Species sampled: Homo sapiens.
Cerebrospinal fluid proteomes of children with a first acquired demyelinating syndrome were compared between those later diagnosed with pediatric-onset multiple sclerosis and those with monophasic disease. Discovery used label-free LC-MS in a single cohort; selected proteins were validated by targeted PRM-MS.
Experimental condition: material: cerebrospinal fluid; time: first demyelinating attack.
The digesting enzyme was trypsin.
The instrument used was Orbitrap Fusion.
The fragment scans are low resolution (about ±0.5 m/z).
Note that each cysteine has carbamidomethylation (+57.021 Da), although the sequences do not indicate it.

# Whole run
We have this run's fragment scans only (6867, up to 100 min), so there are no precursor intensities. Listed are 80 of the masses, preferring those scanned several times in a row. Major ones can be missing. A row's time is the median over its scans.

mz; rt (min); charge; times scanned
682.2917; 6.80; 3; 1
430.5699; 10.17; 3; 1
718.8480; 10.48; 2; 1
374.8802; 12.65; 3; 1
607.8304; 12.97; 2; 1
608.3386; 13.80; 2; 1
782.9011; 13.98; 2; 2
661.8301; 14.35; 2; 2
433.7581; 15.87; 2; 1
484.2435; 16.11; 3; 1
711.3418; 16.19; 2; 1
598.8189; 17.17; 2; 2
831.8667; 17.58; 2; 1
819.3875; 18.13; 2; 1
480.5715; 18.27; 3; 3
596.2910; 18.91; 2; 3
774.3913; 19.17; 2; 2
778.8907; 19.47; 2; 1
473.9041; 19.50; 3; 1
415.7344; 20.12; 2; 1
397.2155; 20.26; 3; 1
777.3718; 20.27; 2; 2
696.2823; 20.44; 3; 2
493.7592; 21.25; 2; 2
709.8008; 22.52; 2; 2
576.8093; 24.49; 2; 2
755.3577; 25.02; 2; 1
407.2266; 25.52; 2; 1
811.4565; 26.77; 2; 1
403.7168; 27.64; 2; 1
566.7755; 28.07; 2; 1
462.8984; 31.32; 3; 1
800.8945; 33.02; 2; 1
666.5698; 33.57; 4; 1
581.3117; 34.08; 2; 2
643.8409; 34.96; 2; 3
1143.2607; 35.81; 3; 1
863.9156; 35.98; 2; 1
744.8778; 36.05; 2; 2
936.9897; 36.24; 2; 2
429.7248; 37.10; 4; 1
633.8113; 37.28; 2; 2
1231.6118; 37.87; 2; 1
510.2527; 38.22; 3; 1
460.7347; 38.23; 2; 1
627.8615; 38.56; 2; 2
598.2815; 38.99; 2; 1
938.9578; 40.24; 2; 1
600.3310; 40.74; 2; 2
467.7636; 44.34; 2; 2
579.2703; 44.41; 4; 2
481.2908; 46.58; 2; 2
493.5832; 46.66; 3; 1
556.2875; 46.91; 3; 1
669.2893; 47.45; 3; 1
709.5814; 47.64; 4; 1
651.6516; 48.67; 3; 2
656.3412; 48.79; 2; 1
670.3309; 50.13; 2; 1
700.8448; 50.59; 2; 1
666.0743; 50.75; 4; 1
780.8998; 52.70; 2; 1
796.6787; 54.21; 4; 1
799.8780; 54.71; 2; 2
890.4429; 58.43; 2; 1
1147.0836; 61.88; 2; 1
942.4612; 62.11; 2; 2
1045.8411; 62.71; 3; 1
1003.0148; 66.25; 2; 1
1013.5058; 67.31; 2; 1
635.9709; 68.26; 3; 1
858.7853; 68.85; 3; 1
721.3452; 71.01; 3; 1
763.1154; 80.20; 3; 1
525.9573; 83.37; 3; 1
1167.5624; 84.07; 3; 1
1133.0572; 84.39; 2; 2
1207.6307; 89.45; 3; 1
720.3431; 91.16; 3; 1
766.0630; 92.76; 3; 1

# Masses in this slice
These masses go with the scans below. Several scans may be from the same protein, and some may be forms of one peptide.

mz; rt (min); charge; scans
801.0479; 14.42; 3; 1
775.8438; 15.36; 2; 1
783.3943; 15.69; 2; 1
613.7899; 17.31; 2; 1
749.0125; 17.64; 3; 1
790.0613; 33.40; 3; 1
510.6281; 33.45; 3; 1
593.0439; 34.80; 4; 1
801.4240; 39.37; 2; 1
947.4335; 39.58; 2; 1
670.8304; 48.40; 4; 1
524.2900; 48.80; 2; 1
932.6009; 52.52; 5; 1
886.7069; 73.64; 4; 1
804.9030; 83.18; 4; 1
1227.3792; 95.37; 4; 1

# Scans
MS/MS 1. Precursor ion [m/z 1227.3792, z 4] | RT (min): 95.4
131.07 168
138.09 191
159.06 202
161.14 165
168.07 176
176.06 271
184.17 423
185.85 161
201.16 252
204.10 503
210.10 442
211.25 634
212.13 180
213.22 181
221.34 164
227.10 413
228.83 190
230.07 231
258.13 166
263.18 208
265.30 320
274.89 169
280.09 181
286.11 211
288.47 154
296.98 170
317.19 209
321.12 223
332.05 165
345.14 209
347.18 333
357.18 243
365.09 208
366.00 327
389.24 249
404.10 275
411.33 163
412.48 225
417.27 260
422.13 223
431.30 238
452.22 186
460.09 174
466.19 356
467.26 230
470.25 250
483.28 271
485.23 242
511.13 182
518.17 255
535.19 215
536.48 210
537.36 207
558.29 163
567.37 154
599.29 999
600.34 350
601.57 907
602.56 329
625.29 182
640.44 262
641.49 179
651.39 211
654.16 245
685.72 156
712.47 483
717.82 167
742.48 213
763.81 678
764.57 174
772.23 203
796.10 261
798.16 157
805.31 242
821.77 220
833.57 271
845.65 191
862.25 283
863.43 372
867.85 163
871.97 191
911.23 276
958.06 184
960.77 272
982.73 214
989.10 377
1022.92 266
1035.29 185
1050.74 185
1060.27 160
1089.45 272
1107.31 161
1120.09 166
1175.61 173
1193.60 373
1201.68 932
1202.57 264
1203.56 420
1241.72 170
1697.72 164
Best hit: EAIRERYGLLPYWYSLFYHAHVASQPVMRPLWVEFPDELK
Estimated confidence: probable, 90%
Source protein: Neutral alpha-glucosidase C (GANC, Q8TET4)
Ion assignments: 159.06 [imm. W], 201.16 [b2], 286.11 [a3], 389.24 [y3], 452.22 [b4-H2O], 460.09 [b7²⁺], 470.25 [b4], 599.29 [b5], 600.34 [b5 13C], 601.57 [b10²⁺ or y5], 1201.68 [b10], 1202.57 [b10 13C], 1203.56 [y29³⁺]

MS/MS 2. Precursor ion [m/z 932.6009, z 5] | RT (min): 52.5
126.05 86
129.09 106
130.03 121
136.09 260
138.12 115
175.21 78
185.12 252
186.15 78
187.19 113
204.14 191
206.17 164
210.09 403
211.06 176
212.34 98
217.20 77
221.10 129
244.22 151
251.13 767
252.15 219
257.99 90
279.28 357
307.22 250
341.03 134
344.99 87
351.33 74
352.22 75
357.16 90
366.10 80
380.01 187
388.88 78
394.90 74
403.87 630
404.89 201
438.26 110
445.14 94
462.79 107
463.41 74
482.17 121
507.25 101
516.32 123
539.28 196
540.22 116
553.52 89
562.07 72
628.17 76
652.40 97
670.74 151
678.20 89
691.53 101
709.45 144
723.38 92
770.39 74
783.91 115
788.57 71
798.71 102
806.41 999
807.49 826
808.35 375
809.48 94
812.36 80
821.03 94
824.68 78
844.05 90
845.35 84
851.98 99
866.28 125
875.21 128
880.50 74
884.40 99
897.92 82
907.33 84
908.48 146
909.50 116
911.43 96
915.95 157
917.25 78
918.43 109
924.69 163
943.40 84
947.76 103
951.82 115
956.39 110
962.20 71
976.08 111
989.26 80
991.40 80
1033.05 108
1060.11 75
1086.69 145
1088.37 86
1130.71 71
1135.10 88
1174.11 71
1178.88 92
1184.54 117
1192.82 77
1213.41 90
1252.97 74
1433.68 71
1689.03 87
Best hit: MFTTAPDQVDKEDEDFQESNKMHSMNGFMYGNQPGLTMCK
Estimated confidence: probable, 90%
Source protein: Ceruloplasmin (CP, P00450)
Ion assignments: 136.09 [imm. Y], 251.13 [a2], 279.28 [b2], 307.22 [y2], 352.22 [a3], 403.87 [y7²⁺], 438.26 [y3], 463.41 [b4-H2O], 539.28 [y4], 553.52 [y10²⁺], 652.40 [y5], 709.45 [y6], 788.57 [y7-H2O], 806.41 [y7], 845.35 [y22³⁺], 991.40 [b9]

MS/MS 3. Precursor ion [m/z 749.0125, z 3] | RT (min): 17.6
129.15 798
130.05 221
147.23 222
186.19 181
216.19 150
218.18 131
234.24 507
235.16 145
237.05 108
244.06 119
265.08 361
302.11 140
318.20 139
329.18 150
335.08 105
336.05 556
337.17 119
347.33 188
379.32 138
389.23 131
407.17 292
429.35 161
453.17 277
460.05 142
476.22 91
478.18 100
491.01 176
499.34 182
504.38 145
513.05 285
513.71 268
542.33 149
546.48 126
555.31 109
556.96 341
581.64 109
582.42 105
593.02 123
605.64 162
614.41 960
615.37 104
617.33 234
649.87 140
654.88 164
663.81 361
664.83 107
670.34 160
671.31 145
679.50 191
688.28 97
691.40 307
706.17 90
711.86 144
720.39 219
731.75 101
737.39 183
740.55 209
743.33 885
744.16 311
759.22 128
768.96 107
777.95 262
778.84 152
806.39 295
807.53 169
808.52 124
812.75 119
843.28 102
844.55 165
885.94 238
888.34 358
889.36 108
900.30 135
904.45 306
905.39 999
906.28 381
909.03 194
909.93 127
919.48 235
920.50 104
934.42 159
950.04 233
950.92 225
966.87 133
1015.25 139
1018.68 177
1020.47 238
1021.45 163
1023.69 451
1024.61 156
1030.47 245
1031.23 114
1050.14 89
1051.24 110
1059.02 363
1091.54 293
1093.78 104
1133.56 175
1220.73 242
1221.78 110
Best hit: KANDESNEHSDVIDSQELSK
Estimated confidence: secure, 99%
Source protein: Osteopontin (SPP1, P10451)
Ion assignments: 129.15 [y1-H2O], 147.23 [y1], 216.19 [y2-H2O], 234.24 [y2], 347.33 [y3], 429.35 [b4], 476.22 [y4], 556.96 [b10²⁺], 614.41 [b11²⁺], 663.81 [b12²⁺], 679.50 [y12²⁺], 691.40 [y6], 720.39 [b13²⁺], 743.33 [precursor-H2O³⁺], 759.22 [b7], 777.95 [b14²⁺], 806.39 [y7], 807.53 [y7 13C], 844.55 [y15²⁺], 888.34 [b8], 889.36 [b8 13C], 909.03 [y16²⁺], 919.48 [y8], 920.50 [y8 13C], 950.04 [b17²⁺], 1018.68 [y9], 1023.69 [y18²⁺], 1050.14 [b19²⁺ or y19-H2O²⁺], 1059.02 [y19²⁺], 1133.56 [y10], 1220.73 [y11], 1221.78 [y11 13C]

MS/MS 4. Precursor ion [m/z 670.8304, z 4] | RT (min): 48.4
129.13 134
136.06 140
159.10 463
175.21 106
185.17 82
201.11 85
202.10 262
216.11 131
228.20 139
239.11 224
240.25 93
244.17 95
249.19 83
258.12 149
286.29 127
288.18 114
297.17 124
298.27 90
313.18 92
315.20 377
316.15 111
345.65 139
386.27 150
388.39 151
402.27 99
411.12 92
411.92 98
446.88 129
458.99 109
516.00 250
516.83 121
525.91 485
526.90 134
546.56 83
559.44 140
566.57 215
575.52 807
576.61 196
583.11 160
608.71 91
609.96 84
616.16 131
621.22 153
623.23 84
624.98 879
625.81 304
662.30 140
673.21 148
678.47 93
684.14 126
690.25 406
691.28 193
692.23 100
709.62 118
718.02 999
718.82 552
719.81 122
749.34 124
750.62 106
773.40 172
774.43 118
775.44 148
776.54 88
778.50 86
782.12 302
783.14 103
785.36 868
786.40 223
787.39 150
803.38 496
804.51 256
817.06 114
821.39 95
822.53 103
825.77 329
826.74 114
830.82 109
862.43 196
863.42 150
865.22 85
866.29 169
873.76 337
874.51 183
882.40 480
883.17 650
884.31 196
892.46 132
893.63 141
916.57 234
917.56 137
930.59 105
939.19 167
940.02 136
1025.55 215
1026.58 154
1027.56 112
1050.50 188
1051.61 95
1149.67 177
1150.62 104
Best hit: ISNRPAFM[Oxidation]PSEGKM[Oxidation]VSDIAGAWQR
Estimated confidence: probable, 90%
Source protein: Alpha-actinin-2 (ACTN2, P35609)
Ion assignments: 159.10 [imm. W], 175.21 [y1], 201.11 [b2], 297.17 [b3-H2O], 315.20 [b3], 559.44 [b10²⁺], 718.02 [y13²⁺], 782.12 [y14²⁺], 825.77 [y15²⁺], 883.17 [b16²⁺], 916.57 [y8], 917.56 [y8 13C]

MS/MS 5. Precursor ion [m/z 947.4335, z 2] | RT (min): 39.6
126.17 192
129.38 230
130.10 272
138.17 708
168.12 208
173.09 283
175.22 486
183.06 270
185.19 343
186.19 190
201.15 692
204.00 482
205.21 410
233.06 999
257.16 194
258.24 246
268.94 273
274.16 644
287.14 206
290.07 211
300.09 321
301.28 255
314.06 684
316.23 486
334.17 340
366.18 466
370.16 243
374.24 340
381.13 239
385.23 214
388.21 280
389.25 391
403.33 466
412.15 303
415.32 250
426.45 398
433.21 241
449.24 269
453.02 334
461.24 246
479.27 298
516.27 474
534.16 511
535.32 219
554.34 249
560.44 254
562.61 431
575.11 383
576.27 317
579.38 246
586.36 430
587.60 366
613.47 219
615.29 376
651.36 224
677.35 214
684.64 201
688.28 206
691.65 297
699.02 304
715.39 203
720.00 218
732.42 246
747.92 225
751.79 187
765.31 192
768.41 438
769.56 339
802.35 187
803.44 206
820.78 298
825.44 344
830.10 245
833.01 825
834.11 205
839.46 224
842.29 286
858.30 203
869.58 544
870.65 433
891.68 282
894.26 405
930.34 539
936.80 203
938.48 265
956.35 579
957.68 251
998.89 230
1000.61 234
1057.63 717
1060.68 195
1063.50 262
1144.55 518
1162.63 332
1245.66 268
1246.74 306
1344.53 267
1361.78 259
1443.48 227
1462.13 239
Best hit: EAGEM[Oxidation]ESSTLQESPRAR
Estimated confidence: secure, 99%
Source protein: Rho GTPase-activating protein 31 (ARHGAP31, Q2M1Z3)
Ion assignments: 173.09 [a2], 175.22 [y1], 183.06 [b2-H2O], 201.15 [b2], 258.24 [b3], 385.23 [y3-NH3], 516.27 [b5-H2O], 534.16 [b5], 535.32 [b5 13C], 586.36 [y5], 715.39 [y6], 956.35 [y8], 1057.63 [y9], 1144.55 [y10]

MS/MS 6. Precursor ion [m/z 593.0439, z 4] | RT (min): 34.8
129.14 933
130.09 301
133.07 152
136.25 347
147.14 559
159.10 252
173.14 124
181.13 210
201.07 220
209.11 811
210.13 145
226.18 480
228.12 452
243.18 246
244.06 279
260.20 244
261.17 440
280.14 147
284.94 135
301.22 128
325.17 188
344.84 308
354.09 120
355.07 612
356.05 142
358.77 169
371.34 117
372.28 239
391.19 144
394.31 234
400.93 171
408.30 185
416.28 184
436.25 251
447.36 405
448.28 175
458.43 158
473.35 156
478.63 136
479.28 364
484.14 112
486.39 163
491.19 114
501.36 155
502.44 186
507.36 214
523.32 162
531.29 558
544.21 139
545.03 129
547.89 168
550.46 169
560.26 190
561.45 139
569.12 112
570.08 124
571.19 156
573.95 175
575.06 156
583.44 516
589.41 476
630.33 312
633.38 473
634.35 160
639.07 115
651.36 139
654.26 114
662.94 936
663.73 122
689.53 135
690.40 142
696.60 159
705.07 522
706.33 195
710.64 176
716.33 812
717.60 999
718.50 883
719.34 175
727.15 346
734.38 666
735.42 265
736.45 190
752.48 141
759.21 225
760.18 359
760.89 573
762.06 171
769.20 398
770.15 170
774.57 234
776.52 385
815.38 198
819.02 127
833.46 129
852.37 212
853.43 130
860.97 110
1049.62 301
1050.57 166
Best hit: AHYGGFTVQNEANKYQ[Deamidated]ISVNK
Estimated confidence: probable, 90%
Source protein: Fibrinogen beta chain (FGB, P02675)
Ion assignments: 129.14 [y1-H2O], 136.25 [imm. Y], 147.14 [y1], 181.13 [a2], 209.11 [b2], 243.18 [y2-H2O], 261.17 [y2], 372.28 [b3], 447.36 [y4], 583.44 [y10²⁺], 633.38 [b6], 634.35 [b6 13C], 689.53 [y6], 705.07 [y12²⁺], 706.33 [a7], 716.33 [b7-H2O], 734.38 [b7], 735.42 [b7 13C], 769.20 [y13²⁺], 815.38 [b8-H2O], 833.46 [b8], 852.37 [y7], 853.43 [y7 13C]

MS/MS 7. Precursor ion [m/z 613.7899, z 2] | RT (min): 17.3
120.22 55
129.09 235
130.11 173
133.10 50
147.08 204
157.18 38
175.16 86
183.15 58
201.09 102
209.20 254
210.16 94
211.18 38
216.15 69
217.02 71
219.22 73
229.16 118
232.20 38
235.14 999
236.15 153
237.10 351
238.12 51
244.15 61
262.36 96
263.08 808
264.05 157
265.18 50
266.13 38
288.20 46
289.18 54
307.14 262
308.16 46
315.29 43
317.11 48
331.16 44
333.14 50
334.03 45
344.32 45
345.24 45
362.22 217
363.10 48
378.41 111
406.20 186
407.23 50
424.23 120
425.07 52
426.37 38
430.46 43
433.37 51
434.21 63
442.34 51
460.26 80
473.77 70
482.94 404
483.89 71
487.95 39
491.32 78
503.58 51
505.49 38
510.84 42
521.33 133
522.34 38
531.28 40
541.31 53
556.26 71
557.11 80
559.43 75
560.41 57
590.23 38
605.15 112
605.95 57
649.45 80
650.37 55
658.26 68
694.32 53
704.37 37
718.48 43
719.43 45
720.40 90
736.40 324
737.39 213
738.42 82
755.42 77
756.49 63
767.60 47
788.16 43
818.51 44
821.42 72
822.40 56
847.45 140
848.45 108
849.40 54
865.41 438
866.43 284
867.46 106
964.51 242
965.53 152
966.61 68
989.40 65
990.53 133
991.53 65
Best hit: KAYQDMDIDK
Estimated confidence: secure, 98%
Source protein: Charged multivesicular body protein 4a (CHMP4A, Q9BY43)
Ion assignments: 129.09 [y1-H2O], 147.08 [y1], 183.15 [b2-NH3], 244.15 [y2-H2O], 262.36 [y2], 345.24 [b3-H2O], 491.32 [b4], 605.15 [precursor-H2O²⁺], 720.40 [b6-NH3], 736.40 [y6], 847.45 [y7-NH3]

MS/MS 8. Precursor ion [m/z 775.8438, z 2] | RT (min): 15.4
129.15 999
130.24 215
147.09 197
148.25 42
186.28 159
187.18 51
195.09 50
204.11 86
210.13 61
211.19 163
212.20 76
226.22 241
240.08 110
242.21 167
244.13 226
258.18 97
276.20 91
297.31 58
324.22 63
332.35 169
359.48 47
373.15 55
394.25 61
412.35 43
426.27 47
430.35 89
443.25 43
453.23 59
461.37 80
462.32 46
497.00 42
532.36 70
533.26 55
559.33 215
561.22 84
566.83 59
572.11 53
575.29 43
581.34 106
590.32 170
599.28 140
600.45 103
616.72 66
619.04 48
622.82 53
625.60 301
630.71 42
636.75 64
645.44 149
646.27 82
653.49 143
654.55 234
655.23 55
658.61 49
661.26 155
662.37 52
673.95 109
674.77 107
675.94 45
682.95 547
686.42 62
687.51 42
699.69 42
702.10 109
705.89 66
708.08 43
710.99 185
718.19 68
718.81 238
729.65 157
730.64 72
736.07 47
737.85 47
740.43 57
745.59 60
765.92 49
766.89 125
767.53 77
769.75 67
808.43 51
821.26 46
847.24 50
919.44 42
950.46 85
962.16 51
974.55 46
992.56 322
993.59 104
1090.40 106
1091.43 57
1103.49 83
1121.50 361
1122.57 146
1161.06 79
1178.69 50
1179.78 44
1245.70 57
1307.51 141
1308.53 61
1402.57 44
Best hit: KETSSGEDQESEPK
Estimated confidence: secure, 99%
Source protein: Rab effector MyRIP (MYRIP, Q8NFW9)
Ion assignments: 129.15 [y1-H2O], 147.09 [y1], 226.22 [y2-H2O], 240.08 [b2-H2O], 244.13 [y2], 258.18 [b2], 373.15 [y3], 443.25 [y4-NH3], 590.32 [b6], 654.55 [b12²⁺], 766.89 [precursor-H2O²⁺], 1307.51 [b12], 1308.53 [b12 13C]

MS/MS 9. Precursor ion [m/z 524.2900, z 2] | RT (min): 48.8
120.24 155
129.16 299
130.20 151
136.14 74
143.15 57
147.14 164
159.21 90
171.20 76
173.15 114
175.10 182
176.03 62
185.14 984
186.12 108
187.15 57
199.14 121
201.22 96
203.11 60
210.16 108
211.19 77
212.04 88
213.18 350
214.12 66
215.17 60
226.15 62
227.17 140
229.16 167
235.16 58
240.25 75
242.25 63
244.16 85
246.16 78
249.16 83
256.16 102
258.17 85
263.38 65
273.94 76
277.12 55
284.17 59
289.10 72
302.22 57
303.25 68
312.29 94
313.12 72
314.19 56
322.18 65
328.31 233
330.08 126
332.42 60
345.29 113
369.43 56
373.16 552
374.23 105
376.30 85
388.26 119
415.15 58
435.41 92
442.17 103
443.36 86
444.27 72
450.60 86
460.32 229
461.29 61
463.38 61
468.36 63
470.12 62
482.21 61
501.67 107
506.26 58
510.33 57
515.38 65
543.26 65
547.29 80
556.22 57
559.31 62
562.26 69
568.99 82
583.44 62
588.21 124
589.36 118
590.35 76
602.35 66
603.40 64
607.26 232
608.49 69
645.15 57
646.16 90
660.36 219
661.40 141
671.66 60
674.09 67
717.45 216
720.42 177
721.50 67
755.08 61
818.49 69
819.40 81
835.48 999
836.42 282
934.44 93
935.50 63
Best hit: ISMQERRK
Estimated confidence: favoured, 80%
Could also be: something unlisted (outside chance, 20%)
Ion assignments: 129.16 [y1-H2O], 147.14 [y1], 173.15 [a2], 201.22 [b2], 303.25 [y2], 373.16 [b6²⁺], 460.32 [b4], 461.29 [b4 13C], 588.21 [y4], 934.44 [y7], 935.50 [y7 13C]

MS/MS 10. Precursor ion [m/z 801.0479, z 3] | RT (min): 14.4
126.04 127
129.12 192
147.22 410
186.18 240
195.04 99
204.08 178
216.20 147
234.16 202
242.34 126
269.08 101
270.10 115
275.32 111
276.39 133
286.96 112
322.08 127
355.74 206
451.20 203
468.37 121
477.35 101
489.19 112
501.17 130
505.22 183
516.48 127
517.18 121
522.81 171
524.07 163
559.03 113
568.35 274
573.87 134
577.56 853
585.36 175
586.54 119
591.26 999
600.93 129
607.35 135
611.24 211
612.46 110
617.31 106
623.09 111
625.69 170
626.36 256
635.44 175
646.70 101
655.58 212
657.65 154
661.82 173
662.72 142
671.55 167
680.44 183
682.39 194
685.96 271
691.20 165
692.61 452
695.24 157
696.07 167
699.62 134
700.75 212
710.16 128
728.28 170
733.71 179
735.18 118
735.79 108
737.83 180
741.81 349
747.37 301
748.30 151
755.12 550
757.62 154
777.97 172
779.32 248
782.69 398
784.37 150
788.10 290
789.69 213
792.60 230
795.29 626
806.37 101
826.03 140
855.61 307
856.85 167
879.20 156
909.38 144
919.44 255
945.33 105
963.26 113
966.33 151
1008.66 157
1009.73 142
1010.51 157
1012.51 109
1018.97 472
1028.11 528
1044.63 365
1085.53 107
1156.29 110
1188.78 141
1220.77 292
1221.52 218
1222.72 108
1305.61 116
Compared with scan 3, this peptide measures about 156.11 Da heavier. The peaks in common include scan 3's y1, y2 and y11. Moved by the same mass, divided by the ion's charge: that scan's b4 to 585.36 (b5 here), b8 to 1044.63 (b9 here), b11²⁺ to 692.61 (b12²⁺ here), b12²⁺ to 741.81 (b13²⁺ here), b17²⁺ to 1028.11 (b18²⁺ here).
Best hit: RKANDESNEHSDVIDSQELSK
Estimated confidence: secure, 99%
Source protein: Osteopontin (SPP1, P10451)
Ion assignments: 147.22 [y1], 234.16 [y2], 585.36 [b5], 591.26 [b10²⁺], 692.61 [b12²⁺], 741.81 [b13²⁺], 795.29 [precursor-H2O³⁺], 1028.11 [b18²⁺], 1044.63 [b9], 1220.77 [y11]

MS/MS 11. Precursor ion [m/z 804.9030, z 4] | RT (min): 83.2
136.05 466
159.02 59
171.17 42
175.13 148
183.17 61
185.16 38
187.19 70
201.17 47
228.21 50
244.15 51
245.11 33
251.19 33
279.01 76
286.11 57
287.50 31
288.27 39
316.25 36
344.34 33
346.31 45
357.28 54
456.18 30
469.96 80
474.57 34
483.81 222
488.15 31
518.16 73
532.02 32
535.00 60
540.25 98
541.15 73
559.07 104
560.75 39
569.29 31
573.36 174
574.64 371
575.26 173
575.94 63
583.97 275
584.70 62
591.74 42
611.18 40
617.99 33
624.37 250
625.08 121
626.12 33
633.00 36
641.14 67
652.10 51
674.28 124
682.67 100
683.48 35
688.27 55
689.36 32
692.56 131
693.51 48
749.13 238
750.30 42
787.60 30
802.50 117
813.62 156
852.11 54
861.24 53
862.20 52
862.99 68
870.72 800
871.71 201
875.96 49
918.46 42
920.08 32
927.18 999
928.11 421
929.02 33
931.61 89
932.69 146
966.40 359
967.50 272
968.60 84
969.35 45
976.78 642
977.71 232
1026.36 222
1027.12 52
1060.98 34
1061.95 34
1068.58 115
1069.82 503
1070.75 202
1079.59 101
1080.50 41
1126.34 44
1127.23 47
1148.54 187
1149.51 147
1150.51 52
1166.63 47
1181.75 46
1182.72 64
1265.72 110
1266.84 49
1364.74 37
Best hit: VHHGEELHMPITVIWGVSPEDNGNPLNPK
Estimated confidence: probable, 90%
Source protein: Protein dispatched homolog 1 (DISP1, Q96F81)
Ion assignments: 159.02 [imm. W], 244.15 [y2], 802.50 [b7], 918.46 [y17²⁺], 1079.59 [y10-H2O], 1182.72 [b21²⁺]

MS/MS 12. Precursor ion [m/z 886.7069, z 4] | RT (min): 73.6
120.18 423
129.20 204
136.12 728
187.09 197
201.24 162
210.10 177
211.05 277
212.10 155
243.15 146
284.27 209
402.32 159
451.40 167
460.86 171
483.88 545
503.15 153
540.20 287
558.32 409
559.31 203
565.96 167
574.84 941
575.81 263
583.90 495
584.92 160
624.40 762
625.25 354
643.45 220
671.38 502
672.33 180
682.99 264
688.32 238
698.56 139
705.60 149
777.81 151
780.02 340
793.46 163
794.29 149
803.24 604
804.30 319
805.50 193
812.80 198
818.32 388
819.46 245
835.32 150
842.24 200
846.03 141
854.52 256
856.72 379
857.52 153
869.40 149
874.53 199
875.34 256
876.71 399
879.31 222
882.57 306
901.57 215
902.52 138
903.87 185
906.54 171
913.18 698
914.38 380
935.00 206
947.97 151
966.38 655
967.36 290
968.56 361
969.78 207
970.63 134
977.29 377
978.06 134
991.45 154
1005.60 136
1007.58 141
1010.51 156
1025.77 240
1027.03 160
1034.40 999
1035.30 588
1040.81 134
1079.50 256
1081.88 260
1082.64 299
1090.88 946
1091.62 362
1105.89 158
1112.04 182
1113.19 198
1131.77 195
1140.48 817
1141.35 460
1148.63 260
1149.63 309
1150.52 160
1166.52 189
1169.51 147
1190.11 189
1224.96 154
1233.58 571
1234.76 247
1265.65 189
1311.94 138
Best hit: QQARM[Oxidation]TASAASELILSKEQLYEM[Oxidation]FQNILGIK
Estimated confidence: uncertain, 40%
Could also be: something unlisted (uncertain, 60%)
Source protein: Calcium-dependent secretion activator 1 (CADPS, Q9ULU8), if the peptide is right
Ion assignments: 120.18 [imm. F], 129.20 [y1-H2O or b2²⁺], 136.12 [imm. Y], 402.32 [b7²⁺], 624.40 [y15³⁺], 803.24 [b7], 804.30 [b7 13C], 882.57 [precursor-H2O⁴⁺], 966.38 [b18²⁺], 1079.50 [y9], 1148.63 [y19²⁺], 1233.58 [b22²⁺]

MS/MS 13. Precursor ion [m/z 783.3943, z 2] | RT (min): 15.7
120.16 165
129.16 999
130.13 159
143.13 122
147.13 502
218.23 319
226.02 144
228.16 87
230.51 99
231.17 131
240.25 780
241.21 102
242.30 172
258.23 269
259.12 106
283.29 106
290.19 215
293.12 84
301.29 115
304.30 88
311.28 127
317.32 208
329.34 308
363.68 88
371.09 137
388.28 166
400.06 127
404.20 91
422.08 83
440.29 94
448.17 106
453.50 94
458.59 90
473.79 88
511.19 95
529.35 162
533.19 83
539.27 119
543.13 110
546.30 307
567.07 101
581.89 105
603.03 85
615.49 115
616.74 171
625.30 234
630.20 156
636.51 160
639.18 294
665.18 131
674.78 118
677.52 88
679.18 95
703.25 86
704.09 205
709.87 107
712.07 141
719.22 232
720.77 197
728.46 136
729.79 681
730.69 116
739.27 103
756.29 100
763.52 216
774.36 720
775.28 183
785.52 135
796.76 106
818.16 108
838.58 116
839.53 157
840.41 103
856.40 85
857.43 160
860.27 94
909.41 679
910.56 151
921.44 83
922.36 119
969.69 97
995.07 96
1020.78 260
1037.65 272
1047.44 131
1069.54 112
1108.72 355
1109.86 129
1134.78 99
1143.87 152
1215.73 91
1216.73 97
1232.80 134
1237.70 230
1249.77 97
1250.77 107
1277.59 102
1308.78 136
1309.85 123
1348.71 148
Best hit: EKAEAQAQ[Deamidated]YSAAVAK
Estimated confidence: secure, 99%
Source protein: Inter-alpha-trypsin inhibitor heavy chain H4 (ITIH4, Q14624)
Ion assignments: 129.16 [y1-H2O], 147.13 [y1], 218.23 [y2], 240.25 [b2-H2O], 258.23 [b2], 301.29 [a3], 311.28 [b3-H2O], 317.32 [y3], 329.34 [b3], 388.28 [y4], 440.29 [b4-H2O], 529.35 [b5], 546.30 [y6], 728.46 [b7], 774.36 [precursor-H2O²⁺], 838.58 [y8], 839.53 [b8-H2O], 857.43 [b8], 909.41 [y9], 910.56 [y9 13C], 1037.65 [y10], 1108.72 [y11], 1109.86 [y11 13C], 1237.70 [y12], 1249.77 [b12], 1308.78 [y13], 1309.85 [y13 13C], 1348.71 [b13]

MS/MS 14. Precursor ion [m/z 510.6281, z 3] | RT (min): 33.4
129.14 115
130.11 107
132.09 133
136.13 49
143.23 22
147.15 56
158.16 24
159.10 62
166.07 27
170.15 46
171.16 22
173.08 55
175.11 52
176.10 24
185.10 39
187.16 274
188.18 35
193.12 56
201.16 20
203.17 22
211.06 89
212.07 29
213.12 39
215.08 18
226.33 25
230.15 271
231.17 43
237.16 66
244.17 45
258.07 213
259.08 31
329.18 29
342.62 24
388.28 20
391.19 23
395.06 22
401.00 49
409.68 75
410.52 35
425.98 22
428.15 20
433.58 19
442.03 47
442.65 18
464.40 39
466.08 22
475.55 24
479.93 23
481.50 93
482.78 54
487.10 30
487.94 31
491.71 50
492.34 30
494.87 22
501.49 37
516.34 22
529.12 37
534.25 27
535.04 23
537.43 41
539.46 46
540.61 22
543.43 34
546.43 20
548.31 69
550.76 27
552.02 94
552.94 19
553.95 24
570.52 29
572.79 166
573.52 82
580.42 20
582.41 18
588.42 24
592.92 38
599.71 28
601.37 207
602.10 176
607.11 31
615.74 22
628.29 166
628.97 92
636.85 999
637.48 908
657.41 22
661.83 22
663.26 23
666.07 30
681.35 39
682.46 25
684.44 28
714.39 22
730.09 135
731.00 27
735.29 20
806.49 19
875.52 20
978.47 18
Best hit: KEAVCKIQAILEK
Estimated confidence: uncertain, 60%
Could also be: something unlisted (uncertain, 40%)
Ion assignments: 129.14 [y1-H2O], 147.15 [y1], 230.15 [a2], 258.07 [b2], 329.18 [b3], 552.02 [y9²⁺], 573.52 [y5], 588.42 [b5], 601.37 [y10²⁺], 636.85 [y11²⁺]

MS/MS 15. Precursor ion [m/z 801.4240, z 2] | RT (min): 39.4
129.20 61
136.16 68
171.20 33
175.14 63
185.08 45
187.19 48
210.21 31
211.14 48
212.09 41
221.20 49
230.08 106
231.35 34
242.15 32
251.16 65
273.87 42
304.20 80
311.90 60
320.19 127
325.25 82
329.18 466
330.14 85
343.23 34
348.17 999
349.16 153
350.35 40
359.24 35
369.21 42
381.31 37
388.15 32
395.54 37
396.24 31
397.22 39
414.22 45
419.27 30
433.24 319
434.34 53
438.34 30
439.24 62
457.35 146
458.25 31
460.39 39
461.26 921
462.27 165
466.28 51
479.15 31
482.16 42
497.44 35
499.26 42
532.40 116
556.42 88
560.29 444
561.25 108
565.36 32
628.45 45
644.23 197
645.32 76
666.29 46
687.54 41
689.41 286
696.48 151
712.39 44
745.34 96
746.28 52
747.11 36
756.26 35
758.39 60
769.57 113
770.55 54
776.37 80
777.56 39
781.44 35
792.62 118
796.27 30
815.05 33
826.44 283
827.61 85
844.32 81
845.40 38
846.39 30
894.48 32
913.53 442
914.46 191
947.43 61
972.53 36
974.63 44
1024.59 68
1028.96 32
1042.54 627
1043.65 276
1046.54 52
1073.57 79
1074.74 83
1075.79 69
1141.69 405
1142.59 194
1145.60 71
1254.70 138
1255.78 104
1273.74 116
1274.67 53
Best hit: GAEAFPATLSPGRTAR
Estimated confidence: favoured, 80%
Could also be: something unlisted (outside chance, 20%)
Source protein: Serine/threonine-protein kinase LMTK1 (AATK, Q6ZMQ8), if the peptide is right
Ion assignments: 129.20 [b2], 175.14 [y1], 230.08 [a3], 329.18 [b4], 560.29 [y5], 561.25 [y5 13C], 644.23 [b7], 645.32 [b7 13C], 745.34 [b8], 746.28 [b8 13C], 792.62 [precursor-H2O²⁺], 1024.59 [b11-H2O], 1042.54 [b11], 1043.65 [b11 13C], 1273.74 [y12], 1274.67 [y12 13C]

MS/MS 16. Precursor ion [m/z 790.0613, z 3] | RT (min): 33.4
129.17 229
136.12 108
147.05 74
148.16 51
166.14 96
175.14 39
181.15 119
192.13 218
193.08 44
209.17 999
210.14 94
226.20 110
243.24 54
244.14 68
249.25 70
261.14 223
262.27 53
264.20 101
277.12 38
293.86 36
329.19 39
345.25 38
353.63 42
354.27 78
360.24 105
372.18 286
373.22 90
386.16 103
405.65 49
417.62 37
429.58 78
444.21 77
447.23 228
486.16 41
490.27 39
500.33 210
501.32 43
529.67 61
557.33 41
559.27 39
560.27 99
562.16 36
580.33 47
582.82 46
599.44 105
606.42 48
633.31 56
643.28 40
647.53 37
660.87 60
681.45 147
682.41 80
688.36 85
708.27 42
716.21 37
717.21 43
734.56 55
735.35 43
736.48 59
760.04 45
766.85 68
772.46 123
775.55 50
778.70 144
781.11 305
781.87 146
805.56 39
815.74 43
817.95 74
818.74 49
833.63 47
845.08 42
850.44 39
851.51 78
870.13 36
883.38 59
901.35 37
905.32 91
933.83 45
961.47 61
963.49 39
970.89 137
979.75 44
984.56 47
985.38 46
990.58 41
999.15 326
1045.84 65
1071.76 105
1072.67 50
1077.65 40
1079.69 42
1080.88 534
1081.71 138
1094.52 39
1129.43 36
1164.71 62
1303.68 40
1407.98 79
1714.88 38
Against scan 6, this peptide measures about 0.98 Da lighter. Recurring here: that scan's b2, b3, b6, y1, y2 and y4.
Best hit: AHYGGFTVQNEANKYQISVNK
Estimated confidence: secure, 99%
Source protein: Fibrinogen beta chain (FGB, P02675)
Ion assignments: 129.17 [y1-H2O], 136.12 [imm. Y], 147.05 [y1], 181.15 [a2], 209.17 [b2], 261.14 [y2], 360.24 [y3], 372.18 [b3], 373.22 [b3 13C], 447.23 [y4], 486.16 [b5], 490.27 [y8²⁺], 560.27 [y5], 582.82 [y10²⁺], 633.31 [b6], 688.36 [y6], 817.95 [y14²⁺], 851.51 [y7], 905.32 [b16²⁺], 970.89 [y17²⁺], 999.15 [y18²⁺], 1071.76 [y19-H2O²⁺], 1080.88 [y19²⁺], 1164.71 [y10]

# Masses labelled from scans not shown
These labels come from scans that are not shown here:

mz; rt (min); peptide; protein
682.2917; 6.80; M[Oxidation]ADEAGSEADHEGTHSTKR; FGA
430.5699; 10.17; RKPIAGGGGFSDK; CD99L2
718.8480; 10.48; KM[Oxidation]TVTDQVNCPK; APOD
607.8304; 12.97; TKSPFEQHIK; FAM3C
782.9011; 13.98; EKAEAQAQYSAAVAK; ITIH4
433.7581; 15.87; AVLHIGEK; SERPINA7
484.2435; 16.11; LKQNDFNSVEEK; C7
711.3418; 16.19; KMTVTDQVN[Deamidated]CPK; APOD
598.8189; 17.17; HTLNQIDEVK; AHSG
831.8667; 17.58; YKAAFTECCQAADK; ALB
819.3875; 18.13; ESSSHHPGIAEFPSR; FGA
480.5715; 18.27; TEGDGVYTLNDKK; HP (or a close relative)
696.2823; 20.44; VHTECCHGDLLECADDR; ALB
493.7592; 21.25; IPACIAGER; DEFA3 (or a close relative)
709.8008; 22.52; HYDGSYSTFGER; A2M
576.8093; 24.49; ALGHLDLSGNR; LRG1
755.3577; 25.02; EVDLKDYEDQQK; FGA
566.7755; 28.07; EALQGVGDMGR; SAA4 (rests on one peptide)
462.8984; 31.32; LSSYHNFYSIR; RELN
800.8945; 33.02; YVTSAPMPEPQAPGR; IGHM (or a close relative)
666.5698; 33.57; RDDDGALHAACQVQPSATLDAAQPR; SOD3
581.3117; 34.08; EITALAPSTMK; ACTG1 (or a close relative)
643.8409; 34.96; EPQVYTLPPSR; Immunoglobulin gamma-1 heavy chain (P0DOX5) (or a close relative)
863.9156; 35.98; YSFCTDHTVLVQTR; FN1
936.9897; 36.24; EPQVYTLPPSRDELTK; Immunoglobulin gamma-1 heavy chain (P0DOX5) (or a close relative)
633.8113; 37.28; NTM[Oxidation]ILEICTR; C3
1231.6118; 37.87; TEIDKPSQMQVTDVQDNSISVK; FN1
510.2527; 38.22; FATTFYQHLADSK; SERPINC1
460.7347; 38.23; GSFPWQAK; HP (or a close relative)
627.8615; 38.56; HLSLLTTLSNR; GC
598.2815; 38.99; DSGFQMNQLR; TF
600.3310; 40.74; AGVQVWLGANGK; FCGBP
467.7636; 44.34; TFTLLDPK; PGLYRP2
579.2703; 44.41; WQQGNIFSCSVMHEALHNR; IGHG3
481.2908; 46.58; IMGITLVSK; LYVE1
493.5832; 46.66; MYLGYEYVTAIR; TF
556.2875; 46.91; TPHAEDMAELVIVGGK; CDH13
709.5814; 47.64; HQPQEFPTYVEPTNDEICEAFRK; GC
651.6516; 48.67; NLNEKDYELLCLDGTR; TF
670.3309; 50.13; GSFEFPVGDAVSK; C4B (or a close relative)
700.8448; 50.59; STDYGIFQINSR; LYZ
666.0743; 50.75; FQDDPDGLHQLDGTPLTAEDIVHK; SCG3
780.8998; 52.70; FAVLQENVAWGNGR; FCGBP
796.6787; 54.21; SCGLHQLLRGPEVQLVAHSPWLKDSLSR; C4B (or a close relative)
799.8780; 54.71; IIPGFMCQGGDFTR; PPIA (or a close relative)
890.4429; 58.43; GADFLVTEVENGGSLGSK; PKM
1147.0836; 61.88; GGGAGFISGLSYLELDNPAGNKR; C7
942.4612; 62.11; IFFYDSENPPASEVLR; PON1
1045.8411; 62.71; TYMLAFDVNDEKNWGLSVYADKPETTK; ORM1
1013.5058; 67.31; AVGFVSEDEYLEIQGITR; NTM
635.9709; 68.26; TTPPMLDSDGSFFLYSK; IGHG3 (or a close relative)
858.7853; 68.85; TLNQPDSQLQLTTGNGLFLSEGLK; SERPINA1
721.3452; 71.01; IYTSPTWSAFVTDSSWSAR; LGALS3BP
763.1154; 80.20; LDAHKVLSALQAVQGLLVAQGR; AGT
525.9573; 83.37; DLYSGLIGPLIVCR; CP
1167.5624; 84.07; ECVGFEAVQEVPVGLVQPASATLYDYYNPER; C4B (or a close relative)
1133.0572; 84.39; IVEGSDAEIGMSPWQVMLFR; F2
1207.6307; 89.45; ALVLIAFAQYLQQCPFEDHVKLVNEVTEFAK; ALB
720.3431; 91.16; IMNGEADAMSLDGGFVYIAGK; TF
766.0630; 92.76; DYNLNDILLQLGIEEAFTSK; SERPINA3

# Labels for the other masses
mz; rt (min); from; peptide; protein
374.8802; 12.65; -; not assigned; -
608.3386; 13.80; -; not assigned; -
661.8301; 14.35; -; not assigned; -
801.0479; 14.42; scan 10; RKANDESNEHSDVIDSQELSK; SPP1
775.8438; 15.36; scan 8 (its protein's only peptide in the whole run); KETSSGEDQESEPK; MYRIP (rests on one peptide)
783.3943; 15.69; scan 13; EKAEAQAQ[Deamidated]YSAAVAK; ITIH4
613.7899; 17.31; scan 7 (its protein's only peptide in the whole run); KAYQDMDIDK; CHMP4A (rests on one peptide)
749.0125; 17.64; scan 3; KANDESNEHSDVIDSQELSK; SPP1
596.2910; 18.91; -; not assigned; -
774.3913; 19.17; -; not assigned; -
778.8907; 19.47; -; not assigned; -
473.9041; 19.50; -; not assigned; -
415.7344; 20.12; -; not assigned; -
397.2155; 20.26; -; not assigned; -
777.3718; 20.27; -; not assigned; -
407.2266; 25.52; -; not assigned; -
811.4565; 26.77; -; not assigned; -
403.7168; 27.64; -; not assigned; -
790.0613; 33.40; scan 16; AHYGGFTVQNEANKYQISVNK; FGB
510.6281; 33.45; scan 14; KEAVCKIQAILEK (uncertain); -
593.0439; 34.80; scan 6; AHYGGFTVQNEANKYQ[Deamidated]ISVNK; FGB
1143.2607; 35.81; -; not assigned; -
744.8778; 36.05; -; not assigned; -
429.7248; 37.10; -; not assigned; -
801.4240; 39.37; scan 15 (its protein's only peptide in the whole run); GAEAFPATLSPGRTAR (uncertain); AATK, if the peptide is right (rests on one peptide)
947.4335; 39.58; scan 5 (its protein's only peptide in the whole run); EAGEM[Oxidation]ESSTLQESPRAR; ARHGAP31 (rests on one peptide)
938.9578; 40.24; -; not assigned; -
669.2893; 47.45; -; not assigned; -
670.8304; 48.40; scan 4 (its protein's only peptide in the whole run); ISNRPAFM[Oxidation]PSEGKM[Oxidation]VSDIAGAWQR; ACTN2 (rests on one peptide)
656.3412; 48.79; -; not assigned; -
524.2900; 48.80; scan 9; ISMQERRK (uncertain); -
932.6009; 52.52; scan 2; MFTTAPDQVDKEDEDFQESNKMHSMNGFMYGNQPGLTMCK; CP
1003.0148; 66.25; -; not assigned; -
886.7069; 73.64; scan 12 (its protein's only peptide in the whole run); QQARM[Oxidation]TASAASELILSKEQLYEM[Oxidation]FQNILGIK (only a guess); CADPS, if the peptide is right (rests on one peptide)
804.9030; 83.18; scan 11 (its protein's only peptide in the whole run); VHHGEELHMPITVIWGVSPEDNGNPLNPK; DISP1 (rests on one peptide)
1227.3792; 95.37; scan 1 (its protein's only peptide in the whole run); EAIRERYGLLPYWYSLFYHAHVASQPVMRPLWVEFPDELK; GANC (rests on one peptide)

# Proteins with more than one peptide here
- Scans 3 and 10: 2 peptides of Osteopontin (SPP1, P10451). These scans cover residues 248-268 of its 314 residues.